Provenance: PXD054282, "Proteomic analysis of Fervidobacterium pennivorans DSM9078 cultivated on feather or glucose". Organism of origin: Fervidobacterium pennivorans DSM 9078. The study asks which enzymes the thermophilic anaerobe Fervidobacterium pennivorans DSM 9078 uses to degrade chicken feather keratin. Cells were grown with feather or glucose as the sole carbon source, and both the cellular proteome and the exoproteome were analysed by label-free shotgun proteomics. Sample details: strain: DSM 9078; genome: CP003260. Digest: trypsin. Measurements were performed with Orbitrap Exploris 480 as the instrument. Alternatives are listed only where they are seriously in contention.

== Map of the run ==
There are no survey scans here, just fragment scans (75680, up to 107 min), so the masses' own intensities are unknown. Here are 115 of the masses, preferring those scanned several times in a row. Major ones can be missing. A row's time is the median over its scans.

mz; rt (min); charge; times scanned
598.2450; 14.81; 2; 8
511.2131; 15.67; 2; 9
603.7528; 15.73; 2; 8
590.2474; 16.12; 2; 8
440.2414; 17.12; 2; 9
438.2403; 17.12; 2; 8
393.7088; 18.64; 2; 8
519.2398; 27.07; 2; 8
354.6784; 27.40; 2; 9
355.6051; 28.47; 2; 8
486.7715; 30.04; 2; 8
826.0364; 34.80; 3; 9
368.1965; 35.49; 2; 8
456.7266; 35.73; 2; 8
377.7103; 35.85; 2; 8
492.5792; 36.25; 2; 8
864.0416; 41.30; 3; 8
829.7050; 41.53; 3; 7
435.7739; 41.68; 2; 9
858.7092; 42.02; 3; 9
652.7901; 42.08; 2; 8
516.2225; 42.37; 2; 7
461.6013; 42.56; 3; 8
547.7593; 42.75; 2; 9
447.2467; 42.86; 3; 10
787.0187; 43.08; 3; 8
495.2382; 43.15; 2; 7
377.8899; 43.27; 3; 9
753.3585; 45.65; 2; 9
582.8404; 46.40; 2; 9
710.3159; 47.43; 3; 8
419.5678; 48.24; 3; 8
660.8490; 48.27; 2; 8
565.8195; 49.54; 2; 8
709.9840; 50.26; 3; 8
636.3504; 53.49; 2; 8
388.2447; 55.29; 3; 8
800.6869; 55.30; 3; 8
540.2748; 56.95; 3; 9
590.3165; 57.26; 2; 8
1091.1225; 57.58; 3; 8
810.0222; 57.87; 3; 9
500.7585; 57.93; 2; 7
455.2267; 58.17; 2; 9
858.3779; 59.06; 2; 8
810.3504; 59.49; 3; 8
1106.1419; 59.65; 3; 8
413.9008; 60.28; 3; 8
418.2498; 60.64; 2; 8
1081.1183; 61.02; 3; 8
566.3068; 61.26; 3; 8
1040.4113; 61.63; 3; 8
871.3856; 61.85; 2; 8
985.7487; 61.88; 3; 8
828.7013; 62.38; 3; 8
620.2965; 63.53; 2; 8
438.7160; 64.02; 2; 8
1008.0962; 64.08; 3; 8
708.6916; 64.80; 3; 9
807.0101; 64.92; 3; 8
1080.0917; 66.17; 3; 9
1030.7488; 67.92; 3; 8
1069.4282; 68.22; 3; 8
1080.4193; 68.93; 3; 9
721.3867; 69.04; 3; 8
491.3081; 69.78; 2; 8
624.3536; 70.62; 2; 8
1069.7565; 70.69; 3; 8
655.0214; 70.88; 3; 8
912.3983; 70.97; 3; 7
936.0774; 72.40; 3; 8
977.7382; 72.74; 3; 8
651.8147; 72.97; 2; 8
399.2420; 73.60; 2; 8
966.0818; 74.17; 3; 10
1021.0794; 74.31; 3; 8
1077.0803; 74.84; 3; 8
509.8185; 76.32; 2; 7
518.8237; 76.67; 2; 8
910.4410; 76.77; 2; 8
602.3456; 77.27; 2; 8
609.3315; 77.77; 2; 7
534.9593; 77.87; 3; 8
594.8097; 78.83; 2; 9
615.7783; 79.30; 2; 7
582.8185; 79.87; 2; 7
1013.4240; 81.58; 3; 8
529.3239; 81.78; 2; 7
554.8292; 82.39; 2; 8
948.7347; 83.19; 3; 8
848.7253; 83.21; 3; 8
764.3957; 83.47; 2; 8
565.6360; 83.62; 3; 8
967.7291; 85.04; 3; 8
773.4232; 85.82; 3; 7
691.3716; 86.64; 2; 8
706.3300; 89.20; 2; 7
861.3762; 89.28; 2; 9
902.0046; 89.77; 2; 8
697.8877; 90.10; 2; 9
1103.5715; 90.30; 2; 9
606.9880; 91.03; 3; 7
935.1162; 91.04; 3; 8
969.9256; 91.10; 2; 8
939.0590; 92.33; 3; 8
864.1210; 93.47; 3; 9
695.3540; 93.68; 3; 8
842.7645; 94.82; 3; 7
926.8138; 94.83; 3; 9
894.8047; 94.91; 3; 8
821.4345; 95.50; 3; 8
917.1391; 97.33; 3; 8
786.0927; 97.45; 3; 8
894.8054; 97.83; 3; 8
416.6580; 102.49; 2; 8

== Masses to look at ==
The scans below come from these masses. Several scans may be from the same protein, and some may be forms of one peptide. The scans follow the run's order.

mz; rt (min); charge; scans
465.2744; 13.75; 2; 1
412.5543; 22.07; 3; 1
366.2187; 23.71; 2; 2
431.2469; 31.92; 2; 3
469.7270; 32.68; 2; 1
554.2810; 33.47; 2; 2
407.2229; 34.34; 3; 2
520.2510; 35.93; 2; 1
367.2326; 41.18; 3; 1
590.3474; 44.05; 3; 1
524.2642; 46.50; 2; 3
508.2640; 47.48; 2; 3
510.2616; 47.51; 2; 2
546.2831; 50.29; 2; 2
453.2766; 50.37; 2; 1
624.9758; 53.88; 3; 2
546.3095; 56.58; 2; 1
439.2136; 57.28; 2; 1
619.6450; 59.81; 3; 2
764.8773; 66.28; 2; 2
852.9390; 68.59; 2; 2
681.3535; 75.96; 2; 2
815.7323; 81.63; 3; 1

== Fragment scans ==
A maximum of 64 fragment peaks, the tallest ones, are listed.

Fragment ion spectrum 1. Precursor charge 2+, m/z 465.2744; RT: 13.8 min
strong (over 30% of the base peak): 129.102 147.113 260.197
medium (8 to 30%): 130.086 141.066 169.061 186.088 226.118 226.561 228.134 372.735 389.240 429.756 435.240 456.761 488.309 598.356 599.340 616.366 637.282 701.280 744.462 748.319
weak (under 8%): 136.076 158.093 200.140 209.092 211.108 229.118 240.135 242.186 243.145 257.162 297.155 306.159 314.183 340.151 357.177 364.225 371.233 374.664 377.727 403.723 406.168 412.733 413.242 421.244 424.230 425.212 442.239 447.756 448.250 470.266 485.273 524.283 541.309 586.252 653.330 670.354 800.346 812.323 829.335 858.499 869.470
Candidates, best first: {"ANKQVELK": "99%"}
Explained peaks: y1-18 (129.102), y1-17 (130.086), y1 (147.113), a2 (158.093), b2-17 (169.061), b2 (186.088), int. QV-28 (200.140), int. VE-18 (211.108), int. QV (228.134), int. VE (229.118), y2-18 (242.186), int. NK (243.145), int. KQ (257.162), y2 (260.197), b3-17 (297.155), b3 (314.183), int. QVE (357.177), y6-17^2 (364.225), y3-18 (371.233), y6^2 (372.735), y3 (389.240), y7-17^2 (421.244), b4-18 (424.230), b4-17 (425.212), y7^2 (429.756), b4 (442.239), precursor-17^2 (456.761), int. KQVE (485.273), y4 (488.309), b5-17 (524.283), b5 (541.309), y5-18 (598.356), y5-17 (599.340), y5 (616.366), b6-17 (653.330), b6 (670.354), y6 (744.462), y7 (858.499)

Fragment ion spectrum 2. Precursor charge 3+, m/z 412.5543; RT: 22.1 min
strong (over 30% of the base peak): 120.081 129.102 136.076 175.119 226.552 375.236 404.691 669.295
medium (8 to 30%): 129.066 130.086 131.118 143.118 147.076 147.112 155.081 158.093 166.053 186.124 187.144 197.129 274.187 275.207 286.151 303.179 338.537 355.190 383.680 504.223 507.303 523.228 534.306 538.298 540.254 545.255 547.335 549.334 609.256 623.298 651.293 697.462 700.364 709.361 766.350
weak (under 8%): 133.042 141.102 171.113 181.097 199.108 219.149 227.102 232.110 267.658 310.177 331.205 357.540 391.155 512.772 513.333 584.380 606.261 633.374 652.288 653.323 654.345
Candidates, best first: {"TPM(ox)GSLVC(cam)VKK": "90%"}
Explained peaks: y1-18 (129.102), y1-17 (130.086), C(cam) immonium (133.042), y1 (147.112), a2 (171.113), b2-18 (181.097), b2 (199.108), y4^2 (267.658), y2 (275.207), y4 (534.306), y5 (633.374)

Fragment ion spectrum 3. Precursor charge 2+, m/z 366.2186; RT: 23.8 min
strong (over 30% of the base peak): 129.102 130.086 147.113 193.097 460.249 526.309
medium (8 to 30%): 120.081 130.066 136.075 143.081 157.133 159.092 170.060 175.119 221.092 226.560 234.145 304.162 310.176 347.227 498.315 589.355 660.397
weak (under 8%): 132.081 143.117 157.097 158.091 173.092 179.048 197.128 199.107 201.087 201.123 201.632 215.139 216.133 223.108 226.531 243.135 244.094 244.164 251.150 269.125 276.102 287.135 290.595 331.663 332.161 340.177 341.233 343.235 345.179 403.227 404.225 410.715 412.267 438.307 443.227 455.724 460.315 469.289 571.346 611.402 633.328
Candidates, best first: {"AAELLSK": "75%", "AAEIISK": "25%"}
These differ only by I and L, which have the same mass.
Explained peaks (first sequence): y1-18 (129.102), y1-17 (130.086), b2 (143.081), y1 (147.113), y2-18 (216.133), y2 (234.145), y3 (347.227), y4 (460.315), y5-18 (571.346), y5 (589.355), y6 (660.397)
Likely interfering peptide: RIAAGGIGVER [z=3] - y1 (175.119), y2 (304.162), y3 (403.227), b4 (412.267), y4 (460.249), b5 (469.289), b6 (526.309)

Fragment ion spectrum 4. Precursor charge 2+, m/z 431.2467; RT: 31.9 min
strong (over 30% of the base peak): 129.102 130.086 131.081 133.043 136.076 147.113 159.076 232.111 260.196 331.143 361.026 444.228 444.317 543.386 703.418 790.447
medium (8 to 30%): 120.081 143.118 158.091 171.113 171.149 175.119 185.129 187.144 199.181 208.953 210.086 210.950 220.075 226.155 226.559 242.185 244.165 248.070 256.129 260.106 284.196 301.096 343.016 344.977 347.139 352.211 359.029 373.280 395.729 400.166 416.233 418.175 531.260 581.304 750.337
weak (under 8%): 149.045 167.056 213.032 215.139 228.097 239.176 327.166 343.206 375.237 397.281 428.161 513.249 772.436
Candidates, best first: {"ASC(cam)VAIIK": "99%"}
Explained peaks: y1-18 (129.102), y1-17 (130.086), a2 (131.081), C(cam) immonium (133.043), int. VA-28 (143.118), y1 (147.113), b2 (159.076), int. VA (171.113), int. AI (185.129), int. SC(cam)-28 (220.075), int. C(cam)V-28 (232.111), y2-18 (242.185), int. SC(cam) (248.070), int. C(cam)V (260.106), y2 (260.196), int. VAI (284.196), b3-18 (301.096), int. C(cam)VA (331.143), int. SC(cam)V (347.139), y6^2 (352.211), y3 (373.280), y7^2 (395.729), int. VAII (397.281), b4-18 (400.166), b4 (418.175), int. C(cam)VAI (444.228), y4 (444.317), y5 (543.386), y6 (703.418), y7-18 (772.436), y7 (790.447)

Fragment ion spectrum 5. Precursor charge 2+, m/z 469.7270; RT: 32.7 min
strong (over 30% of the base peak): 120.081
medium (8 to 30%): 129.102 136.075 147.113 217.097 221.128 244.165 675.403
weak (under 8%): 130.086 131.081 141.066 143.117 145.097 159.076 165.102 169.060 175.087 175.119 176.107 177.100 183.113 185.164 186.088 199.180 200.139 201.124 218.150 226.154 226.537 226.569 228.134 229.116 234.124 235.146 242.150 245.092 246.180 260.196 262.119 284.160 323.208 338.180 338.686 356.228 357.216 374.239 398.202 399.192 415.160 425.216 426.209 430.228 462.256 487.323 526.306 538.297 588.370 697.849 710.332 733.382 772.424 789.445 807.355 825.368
Candidates, best first: no peptide assigned

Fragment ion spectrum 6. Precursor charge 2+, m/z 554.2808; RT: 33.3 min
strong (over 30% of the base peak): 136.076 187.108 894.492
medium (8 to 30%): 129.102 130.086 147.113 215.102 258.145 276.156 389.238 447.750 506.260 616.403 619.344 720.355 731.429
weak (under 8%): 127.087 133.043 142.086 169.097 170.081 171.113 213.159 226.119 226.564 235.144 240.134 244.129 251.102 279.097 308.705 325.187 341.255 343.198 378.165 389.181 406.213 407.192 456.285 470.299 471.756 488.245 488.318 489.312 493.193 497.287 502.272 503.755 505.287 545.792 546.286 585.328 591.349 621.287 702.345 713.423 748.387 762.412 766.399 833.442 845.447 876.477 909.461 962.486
Relative to scan 2, the neutral mass is about 128.09 Da lighter. Shared peaks include that scan's y1. Moved by the same mass: scan 2's y4 to 406.213 (y3 here), y5 to 505.287 (y4 here).
Candidates, best first: {"TPM(ox)GSLVC(cam)VK": "90%"}
Explained peaks: y1-18 (129.102), y1-17 (130.086), C(cam) immonium (133.043), y1 (147.113), a2 (171.113), y3-17 (389.181), y3 (406.213), y9-64^2 (471.756), y4-17 (488.245), y9^2 (503.755), y4 (505.287), b7 (702.345), y7 (762.412), y8 (909.461)

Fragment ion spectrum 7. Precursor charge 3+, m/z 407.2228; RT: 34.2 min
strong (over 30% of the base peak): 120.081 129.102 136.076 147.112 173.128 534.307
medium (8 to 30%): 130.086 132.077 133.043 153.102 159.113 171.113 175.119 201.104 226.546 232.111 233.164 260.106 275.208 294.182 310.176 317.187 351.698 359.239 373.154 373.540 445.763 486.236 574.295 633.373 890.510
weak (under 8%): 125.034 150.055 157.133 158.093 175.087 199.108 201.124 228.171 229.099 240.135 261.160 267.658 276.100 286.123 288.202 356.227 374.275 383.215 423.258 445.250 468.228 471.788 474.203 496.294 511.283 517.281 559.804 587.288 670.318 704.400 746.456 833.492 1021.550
Relative to scan 2, the neutral mass is about 15.99 Da lighter. Shared peaks include scan 2's b2, y1, y2, y4, y4^2 and y5.
Candidates, best first: {"TPMGSLVC(cam)VKK": "99%"}
Explained peaks: y1-18 (129.102), y1-17 (130.086), C(cam) immonium (133.043), y1 (147.112), a2 (171.113), b2 (199.108), y4^2 (267.658), y2 (275.208), int. MGS (276.100), int. PMG (286.123), y5^2 (317.187), int. PMGS (373.154), y10^3 (373.540), y3 (374.275), y8^2 (445.763), b5 (474.203), int. PMGSL (486.236), y9^2 (511.283), y4-17 (517.281), y4 (534.307), y10^2 (559.804), b6 (587.288), y5 (633.373), y6 (746.456), y7 (833.492), y8 (890.510), y9 (1021.550)

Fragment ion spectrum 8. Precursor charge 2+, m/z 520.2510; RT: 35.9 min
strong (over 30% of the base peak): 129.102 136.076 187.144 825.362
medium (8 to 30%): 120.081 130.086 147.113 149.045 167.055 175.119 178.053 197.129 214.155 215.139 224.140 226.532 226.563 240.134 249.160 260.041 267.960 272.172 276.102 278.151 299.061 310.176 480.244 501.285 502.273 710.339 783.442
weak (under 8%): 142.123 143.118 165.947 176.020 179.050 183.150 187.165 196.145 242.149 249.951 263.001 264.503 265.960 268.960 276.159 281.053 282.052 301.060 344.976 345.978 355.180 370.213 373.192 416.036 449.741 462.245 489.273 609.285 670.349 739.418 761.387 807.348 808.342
Candidates, best first: {"TLDTEGFEK": "99%"}
Explained peaks: F immonium (120.081), y1-18 (129.102), y1-17 (130.086), y1 (147.113), a2 (187.144), b2-18 (197.129), b2 (215.139), y2 (276.159), y4 (480.244), y5 (609.285), y6 (710.339), y7-18 (807.348), y7-17 (808.342), y7 (825.362)

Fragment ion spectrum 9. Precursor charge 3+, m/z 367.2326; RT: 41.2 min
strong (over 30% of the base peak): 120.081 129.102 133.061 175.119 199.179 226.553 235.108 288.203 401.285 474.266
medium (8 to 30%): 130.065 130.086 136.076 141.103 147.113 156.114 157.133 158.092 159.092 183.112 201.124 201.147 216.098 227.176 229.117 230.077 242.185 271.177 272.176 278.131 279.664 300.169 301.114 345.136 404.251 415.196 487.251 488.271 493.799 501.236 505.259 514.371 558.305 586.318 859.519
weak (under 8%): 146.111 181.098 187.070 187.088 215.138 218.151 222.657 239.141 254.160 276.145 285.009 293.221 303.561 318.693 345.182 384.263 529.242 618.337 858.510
Candidates, best first: {"LKTNELLLR": "99%"}
Explained peaks: y1-17 (158.092), y1 (175.119), y3^2 (201.147), b2 (242.185), y2-17 (271.177), y2 (288.203), y3-17 (384.263), y3 (401.285), y8^2 (493.799), y4 (514.371), b5 (586.318), y7 (858.510)

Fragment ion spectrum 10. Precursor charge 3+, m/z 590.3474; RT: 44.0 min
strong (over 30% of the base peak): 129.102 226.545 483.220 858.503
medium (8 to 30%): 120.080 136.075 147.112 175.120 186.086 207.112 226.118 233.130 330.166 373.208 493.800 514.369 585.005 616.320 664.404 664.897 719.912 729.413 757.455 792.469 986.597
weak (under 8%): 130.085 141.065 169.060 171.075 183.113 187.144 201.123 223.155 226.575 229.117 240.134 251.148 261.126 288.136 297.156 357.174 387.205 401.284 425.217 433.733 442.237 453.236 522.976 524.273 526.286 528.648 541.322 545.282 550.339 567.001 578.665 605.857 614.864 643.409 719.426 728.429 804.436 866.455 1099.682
Compared with scan 9, the neutral mass is about 669.34 Da heavier. The peaks in common include scan 9's y1, y3, y4, y7 and y8^2.
Candidates, best first: {"ANKQVELKTNELLLR": "99%"}
Explained peaks: b2-17 (169.060), y1 (175.120), b2 (186.086), b3-17 (297.156), int. QVE (357.174), y3 (401.284), b4-17 (425.217), b4 (442.237), y8^2 (493.800), y4 (514.369), b5-17 (524.273), y13^3 (528.648), y9^2 (550.339), y10-18^2 (605.857), y10^2 (614.864), y5 (643.409), y11^2 (664.404), y12-18^2 (719.426), y12-17^2 (719.912), y12^2 (728.429), y6 (757.455), y13^2 (792.469), y7 (858.503), y8 (986.597), y9 (1099.682)

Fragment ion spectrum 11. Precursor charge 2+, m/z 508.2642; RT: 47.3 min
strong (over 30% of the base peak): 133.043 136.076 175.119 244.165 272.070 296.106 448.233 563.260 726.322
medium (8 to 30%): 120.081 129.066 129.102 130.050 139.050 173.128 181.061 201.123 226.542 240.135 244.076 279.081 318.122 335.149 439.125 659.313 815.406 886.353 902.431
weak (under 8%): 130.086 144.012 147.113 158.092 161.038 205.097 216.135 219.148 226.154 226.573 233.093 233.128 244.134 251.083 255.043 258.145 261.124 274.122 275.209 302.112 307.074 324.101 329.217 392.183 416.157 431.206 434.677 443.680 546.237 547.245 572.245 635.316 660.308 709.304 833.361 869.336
Candidates, best first: {"LSGVGGWDPK": "90%"}
Explained peaks: y1-18 (129.102), y1-17 (130.086), y1 (147.113), a2 (173.128), b2 (201.123), y2-18 (226.154), b3-18 (240.135), y2 (244.165), b3 (258.145), y6 (659.313), y8 (815.406), y9 (902.431)

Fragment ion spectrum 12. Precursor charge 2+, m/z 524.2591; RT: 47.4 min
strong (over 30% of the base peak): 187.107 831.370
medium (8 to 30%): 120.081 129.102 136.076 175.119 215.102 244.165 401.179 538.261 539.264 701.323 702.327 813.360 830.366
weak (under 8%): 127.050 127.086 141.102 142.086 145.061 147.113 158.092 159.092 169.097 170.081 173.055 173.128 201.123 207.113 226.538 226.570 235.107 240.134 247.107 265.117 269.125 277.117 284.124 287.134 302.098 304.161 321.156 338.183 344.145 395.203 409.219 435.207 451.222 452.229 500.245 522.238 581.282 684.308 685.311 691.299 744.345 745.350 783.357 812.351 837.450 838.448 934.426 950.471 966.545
Candidates, best first: {"LSGVGGW(diox)DPK": "35%", "something unlisted": "65%"}
Explained peaks: y1-18 (129.102), y1 (147.113), W immonium (159.092), a2 (173.128), b2 (201.123), b3-18 (240.134), y2 (244.165), y6 (691.299), y8-17 (830.366), y9 (934.426)

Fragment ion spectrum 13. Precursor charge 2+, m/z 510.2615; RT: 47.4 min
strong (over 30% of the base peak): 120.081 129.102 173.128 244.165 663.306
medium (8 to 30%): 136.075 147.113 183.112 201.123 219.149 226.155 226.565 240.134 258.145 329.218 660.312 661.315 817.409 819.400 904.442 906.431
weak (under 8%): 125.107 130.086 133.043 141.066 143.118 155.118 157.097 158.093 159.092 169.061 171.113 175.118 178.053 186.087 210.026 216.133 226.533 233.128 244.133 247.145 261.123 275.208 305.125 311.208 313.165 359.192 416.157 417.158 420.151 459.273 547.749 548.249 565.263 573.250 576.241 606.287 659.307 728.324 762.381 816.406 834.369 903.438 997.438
Relative to scan 11, this peptide measures about 3.99 Da heavier. The peaks in common include scan 11's b2, b3, y1 and y2. Shifted by that mass: that scan's y6 to 663.306, y8 to 819.400, y9 to 906.431.
Candidates, best first: {"LSGVGGW(kyn)DPK": "90%"}
Explained peaks: y1-18 (129.102), y1-17 (130.086), y1 (147.113), int. GV (157.097), W immonium (159.092), a2 (173.128), b2-18 (183.112), b2 (201.123), y2-18 (226.155), b3-18 (240.134), y2 (244.165), b3 (258.145), int. GGW(kyn) (305.125), y3 (359.192), int. GGW(kyn)D (420.151), y5 (606.287), y6 (663.306), y7 (762.381), y8 (819.400), y9 (906.431)

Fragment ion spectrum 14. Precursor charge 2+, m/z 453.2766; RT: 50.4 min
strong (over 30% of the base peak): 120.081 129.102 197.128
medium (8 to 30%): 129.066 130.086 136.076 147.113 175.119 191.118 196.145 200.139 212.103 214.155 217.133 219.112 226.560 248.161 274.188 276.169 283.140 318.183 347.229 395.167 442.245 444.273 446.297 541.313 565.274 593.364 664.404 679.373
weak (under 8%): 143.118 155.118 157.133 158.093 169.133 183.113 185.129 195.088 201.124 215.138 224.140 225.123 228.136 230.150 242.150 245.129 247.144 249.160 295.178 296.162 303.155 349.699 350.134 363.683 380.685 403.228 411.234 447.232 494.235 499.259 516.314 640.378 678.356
Candidates, best first: {"QIAFVVTK": "99%"}
Explained peaks: F immonium (120.081), y1-18 (129.102), y1-17 (130.086), y1 (147.113), int. IA-28 (157.133), int. VT-18 (183.113), int. IA (185.129), int. AF-28 (191.118), int. VT (201.124), a2 (214.155), y4-17^2 (215.138), int. AF (219.112), b2-18 (224.140), b2-17 (225.123), y2-18 (230.150), b2 (242.150), int. FV (247.144), y2 (248.161), b3-18 (295.178), b3-17 (296.162), int. AFV (318.183), y3 (347.229), b4-18 (442.245), precursor-18^2 (444.273), y4 (446.297), b5-18 (541.313), y5 (593.364), b6-18 (640.378), y6 (664.404)

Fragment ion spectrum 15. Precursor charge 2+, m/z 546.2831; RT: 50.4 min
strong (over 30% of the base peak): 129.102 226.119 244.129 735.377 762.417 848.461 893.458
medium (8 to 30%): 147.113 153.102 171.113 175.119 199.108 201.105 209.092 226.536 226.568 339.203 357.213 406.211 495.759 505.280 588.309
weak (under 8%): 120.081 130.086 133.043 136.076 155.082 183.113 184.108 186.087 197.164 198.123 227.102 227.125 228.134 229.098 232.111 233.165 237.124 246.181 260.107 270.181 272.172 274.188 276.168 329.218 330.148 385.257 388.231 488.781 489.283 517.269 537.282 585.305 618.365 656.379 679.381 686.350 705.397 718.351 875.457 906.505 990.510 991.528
Compared with scan 6, the neutral mass is about 16.00 Da lighter. Recurring here: that scan's y1, y3, y4 and y7. Shifted by that mass, divided by the ion's charge: that scan's b7 to 686.350, y8 to 893.458, y9^2 to 495.759.
Candidates, best first: {"TPMGSLVC(cam)VK": "99%"}
Explained peaks: y1-18 (129.102), y1-17 (130.086), C(cam) immonium (133.043), y1 (147.113), a2 (171.113), b2 (199.108), y2 (246.181), b3 (330.148), int. GSLV (357.213), y3 (406.211), y9^2 (495.759), y4 (505.280), precursor-18^2 (537.282), int. PMGSLV (585.305), y5 (618.365), b7 (686.350), y6 (705.397), y7 (762.417), y8 (893.458), y9 (990.510)

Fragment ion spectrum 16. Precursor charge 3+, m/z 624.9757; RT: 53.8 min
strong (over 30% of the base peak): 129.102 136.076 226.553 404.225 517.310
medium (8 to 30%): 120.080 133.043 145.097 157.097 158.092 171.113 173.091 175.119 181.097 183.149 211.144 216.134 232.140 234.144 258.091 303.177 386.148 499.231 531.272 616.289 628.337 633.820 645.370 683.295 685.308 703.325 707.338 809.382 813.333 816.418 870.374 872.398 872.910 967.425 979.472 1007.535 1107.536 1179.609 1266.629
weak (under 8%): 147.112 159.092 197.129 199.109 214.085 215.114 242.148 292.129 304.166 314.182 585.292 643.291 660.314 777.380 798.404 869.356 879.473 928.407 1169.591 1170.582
Candidates, best first: {"GVVGFM(ox)PPHLQTTEESK": "99%"}
Explained peaks: F immonium (120.080), a2 (129.102), y1 (147.112), b2 (157.097), y3-18^2 (173.091), y2-18 (216.134), y2 (234.144), int. VGF (304.166), y10^2 (585.292), y11^2 (633.820), y12^2 (707.338), y14-64^2 (777.380), y14^2 (809.382), y10 (1169.591), b11 (1179.609), y11 (1266.629)

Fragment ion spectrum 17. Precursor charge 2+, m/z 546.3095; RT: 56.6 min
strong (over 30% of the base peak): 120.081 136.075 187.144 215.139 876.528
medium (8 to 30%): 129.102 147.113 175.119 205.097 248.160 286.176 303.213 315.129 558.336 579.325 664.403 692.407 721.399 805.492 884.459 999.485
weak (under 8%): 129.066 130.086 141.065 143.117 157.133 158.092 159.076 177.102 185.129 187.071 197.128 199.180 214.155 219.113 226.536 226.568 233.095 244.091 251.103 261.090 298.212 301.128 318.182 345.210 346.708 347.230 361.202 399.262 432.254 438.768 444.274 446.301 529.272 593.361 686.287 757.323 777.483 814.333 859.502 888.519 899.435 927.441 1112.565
Compared with scan 14, the neutral mass is about 186.07 Da heavier. Shared peaks include scan 14's y1, y2, y3, y4, y5 and y6.
Candidates, best first: {"ADQIAFVVTK": "99%"}
Explained peaks: F immonium (120.081), y1-18 (129.102), y1-17 (130.086), y1 (147.113), a2 (159.076), b2 (187.071), y2 (248.160), b3 (315.129), int. AFV (318.182), y3 (347.230), y8-18^2 (444.274), y4 (446.301), y5 (593.361), y6 (664.403), y7 (777.483), y8-17 (888.519)

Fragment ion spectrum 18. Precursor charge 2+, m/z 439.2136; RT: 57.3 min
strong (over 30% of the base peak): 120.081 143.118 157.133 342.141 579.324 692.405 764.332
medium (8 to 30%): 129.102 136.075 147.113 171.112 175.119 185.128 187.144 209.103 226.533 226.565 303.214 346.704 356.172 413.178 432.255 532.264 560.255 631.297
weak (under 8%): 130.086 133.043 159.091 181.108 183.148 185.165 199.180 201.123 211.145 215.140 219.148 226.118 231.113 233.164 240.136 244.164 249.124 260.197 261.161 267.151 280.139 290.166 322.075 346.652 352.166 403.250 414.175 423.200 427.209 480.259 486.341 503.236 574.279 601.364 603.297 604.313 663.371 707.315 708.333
Candidates, best first: {"IGFFAHAD": "98%"}
Explained peaks: F immonium (120.081), a2 (143.118), b2 (171.112), int. AHA (280.139), y3 (342.141), int. GFF (352.166), int. FAH (356.172), y4 (413.178), int. GFFA (423.200), int. FAHA (427.209), y6 (707.315), y7 (764.332)

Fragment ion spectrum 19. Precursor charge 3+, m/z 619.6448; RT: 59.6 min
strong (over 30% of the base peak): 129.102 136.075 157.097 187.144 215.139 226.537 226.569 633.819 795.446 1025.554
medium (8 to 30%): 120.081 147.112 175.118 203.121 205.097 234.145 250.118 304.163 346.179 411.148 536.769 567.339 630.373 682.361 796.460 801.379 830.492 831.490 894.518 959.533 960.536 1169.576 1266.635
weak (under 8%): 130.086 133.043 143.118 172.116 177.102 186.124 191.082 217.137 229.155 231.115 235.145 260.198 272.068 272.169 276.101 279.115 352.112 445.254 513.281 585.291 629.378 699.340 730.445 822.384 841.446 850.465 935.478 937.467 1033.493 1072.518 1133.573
Against scan 16, this peptide measures about 15.99 Da lighter. Shared peaks include that scan's b2, y1, y2, y10, y10^2, y11 and y11^2. Moved by the same mass, divided by the ion's charge: that scan's y12^2 to 699.340, y14^2 to 801.379.
Candidates, best first: {"GVVGFMPPHLQTTEESK": "99%"}
Explained peaks: F immonium (120.081), a2 (129.102), y1-17 (130.086), y1 (147.112), b2 (157.097), y2 (234.145), int. VGF (304.163), int. PPHL (445.254), y9^2 (536.769), y10^2 (585.291), y11^2 (633.819), y12^2 (699.340), y14^2 (801.379), y7 (822.384), y8 (935.478), y9 (1072.518), y10 (1169.576), y11 (1266.635)

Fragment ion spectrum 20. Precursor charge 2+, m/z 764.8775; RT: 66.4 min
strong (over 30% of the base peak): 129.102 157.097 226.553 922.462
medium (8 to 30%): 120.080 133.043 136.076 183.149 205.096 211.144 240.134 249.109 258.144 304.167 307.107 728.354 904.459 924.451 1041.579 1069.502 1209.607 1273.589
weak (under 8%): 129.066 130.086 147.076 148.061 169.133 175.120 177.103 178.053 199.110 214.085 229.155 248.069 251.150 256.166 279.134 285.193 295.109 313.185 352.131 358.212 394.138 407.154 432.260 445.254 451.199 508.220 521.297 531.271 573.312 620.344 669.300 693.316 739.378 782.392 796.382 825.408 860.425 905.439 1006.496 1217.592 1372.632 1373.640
Compared with scan 16, this peptide measures about 344.16 Da lighter. The peaks in common include scan 16's b2. Moved by the same mass: scan 16's y10 to 825.408 (y7 here), y11 to 922.462 (y8 here).
Candidates, best first: {"GVVGFM(ox)PPHLQTTE": "99%"}
Explained peaks: F immonium (120.080), a2 (129.102), y1 (148.061), b2 (157.097), int. GF-28 (177.103), int. GF (205.096), y2 (249.109), int. HL (251.150), b3 (256.166), a4 (285.193), int. FM(ox) (295.109), int. VGF (304.167), b4 (313.185), int. GFM(ox) (352.131), int. PPHL (445.254), int. VGFM(ox) (451.199), int. PPHLQ (573.312), y6 (728.354), y7 (825.408), y8-18 (904.459), y8-17 (905.439), y8 (922.462), y9 (1069.502), y11 (1273.589)

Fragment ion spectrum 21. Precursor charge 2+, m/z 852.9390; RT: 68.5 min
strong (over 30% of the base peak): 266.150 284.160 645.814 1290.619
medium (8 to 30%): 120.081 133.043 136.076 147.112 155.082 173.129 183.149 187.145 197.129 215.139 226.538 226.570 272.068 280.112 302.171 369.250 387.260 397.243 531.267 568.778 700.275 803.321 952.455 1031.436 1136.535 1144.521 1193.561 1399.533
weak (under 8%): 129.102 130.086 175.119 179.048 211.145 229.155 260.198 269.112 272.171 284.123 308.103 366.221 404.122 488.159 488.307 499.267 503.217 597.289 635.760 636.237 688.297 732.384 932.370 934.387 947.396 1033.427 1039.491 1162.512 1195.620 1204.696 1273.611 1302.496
Candidates, best first: {"LTSIPGPSGYEDEVLK": "99%"}
Explained peaks: y1-18 (129.102), y1-17 (130.086), Y immonium (136.076), y1 (147.112), int. PG (155.082), int. IP-28 (183.149), a2 (187.145), b2-18 (197.129), int. IP (211.145), b2 (215.139), y2 (260.198), b3-18 (284.160), b3 (302.171), b4-18 (397.243), y4 (488.307), y10^2 (568.778), y11^2 (597.289), y12^2 (645.814), y6 (732.384), y8 (952.455), y9 (1039.491), y10 (1136.535), y11 (1193.561), y12 (1290.619)

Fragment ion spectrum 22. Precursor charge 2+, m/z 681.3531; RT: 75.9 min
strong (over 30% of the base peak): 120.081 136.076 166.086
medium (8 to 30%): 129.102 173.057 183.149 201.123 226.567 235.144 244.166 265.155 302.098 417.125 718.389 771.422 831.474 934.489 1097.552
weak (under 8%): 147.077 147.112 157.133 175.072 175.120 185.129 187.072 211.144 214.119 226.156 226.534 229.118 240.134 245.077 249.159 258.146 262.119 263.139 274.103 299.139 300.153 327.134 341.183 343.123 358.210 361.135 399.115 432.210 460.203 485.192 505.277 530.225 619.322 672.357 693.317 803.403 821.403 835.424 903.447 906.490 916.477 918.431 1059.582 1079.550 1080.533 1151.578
Candidates, best first: {"IKTEAEVYYVF": "99%"}
Explained peaks: F immonium (120.081), Y immonium (136.076), y1 (166.086), int. EV-28 (201.123), int. EV (229.118), int. VY-28 (235.144), int. VY (263.139), y2 (265.155), int. YY-28 (299.139), int. YY (327.134), b6 (672.357), b7 (771.422), a8 (906.490), b8-18 (916.477), b8 (934.489), b9-18 (1079.550), b9-17 (1080.533), b9 (1097.552)

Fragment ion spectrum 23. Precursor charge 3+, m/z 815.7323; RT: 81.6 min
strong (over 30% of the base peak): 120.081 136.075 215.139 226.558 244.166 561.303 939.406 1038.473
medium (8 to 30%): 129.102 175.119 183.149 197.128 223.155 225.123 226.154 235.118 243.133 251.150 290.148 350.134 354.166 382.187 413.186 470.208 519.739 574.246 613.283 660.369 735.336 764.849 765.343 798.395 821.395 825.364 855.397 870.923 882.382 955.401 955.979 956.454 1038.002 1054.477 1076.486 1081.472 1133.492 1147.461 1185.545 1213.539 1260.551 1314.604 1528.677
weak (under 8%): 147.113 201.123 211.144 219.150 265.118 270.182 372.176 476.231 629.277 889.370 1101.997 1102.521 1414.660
Candidates, best first: {"EIEYGIVIDVTHGDEDVPGYPK": "99%"}
Explained peaks: y1-18 (129.102), Y immonium (136.075), y1 (147.113), a2 (215.139), b2-18 (225.123), y2-18 (226.154), b2 (243.133), y2 (244.166), int. GIV (270.182), int. EYG (350.134), b3-18 (354.166), b3 (372.176), y5 (561.303), b5-18 (574.246), y6 (660.369), y14^2 (764.849), y15^2 (821.395), y16^2 (870.923), y18^2 (955.979), y10 (1076.486), y11 (1213.539), y12 (1314.604), y14 (1528.677)

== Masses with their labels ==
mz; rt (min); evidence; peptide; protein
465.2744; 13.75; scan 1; ANKQVELK; Peptidase family protein (H9UD29)
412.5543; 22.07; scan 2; TPM(ox)GSLVC(cam)VKK; Peptidase family protein (H9UD29)
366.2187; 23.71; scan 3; AAELLSK (I or L uncertain); Peptidase family protein (H9UD29)
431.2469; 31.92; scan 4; ASC(cam)VAIIK; Peptidase family protein (H9UD29)
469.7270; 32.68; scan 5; unassigned; -
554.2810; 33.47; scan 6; TPM(ox)GSLVC(cam)VK; Peptidase family protein (H9UD29)
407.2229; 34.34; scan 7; TPMGSLVC(cam)VKK; Peptidase family protein (H9UD29)
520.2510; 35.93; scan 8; TLDTEGFEK; Peptidase family protein (H9UD29)
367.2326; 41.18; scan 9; LKTNELLLR; Peptidase family protein (H9UD29)
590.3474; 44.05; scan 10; ANKQVELKTNELLLR; Peptidase family protein (H9UD29)
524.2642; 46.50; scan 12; LSGVGGW(diox)DPK (only a guess); Peptidase family protein (H9UD29), if the peptide is right
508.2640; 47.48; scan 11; LSGVGGWDPK; Peptidase family protein (H9UD29)
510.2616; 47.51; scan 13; LSGVGGW(kyn)DPK; Peptidase family protein (H9UD29)
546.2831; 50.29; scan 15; TPMGSLVC(cam)VK; Peptidase family protein (H9UD29)
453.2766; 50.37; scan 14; QIAFVVTK; Peptidase family protein (H9UD29)
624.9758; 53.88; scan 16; GVVGFM(ox)PPHLQTTEESK; Peptidase family protein (H9UD29)
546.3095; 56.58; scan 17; ADQIAFVVTK; Peptidase family protein (H9UD29)
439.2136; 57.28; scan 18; IGFFAHAD; Peptidase family protein (H9UD29)
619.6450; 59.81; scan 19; GVVGFMPPHLQTTEESK; Peptidase family protein (H9UD29)
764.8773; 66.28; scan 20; GVVGFM(ox)PPHLQTTE; Peptidase family protein (H9UD29)
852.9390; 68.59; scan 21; LTSIPGPSGYEDEVLK; Peptidase family protein (H9UD29)
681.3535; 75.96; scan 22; IKTEAEVYYVF; Peptidase family protein (H9UD29)
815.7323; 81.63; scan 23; EIEYGIVIDVTHGDEDVPGYPK; Peptidase family protein (H9UD29)

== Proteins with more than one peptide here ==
- Scans 1, 2, 3, 4, 6, 7, 8, 9, 10, 11, 13, 14, 15, 16, 17, 18, 19, 20, 21, 22 and 23: 17 peptides of Peptidase family protein (Ferpe_1345, H9UD29). These scans cover residues 2-32, 48-58, 64-79, 88-97, 115-131, 159-167, 180-205 and 224-245 of its 358 residues. Scan 12 may belong here too.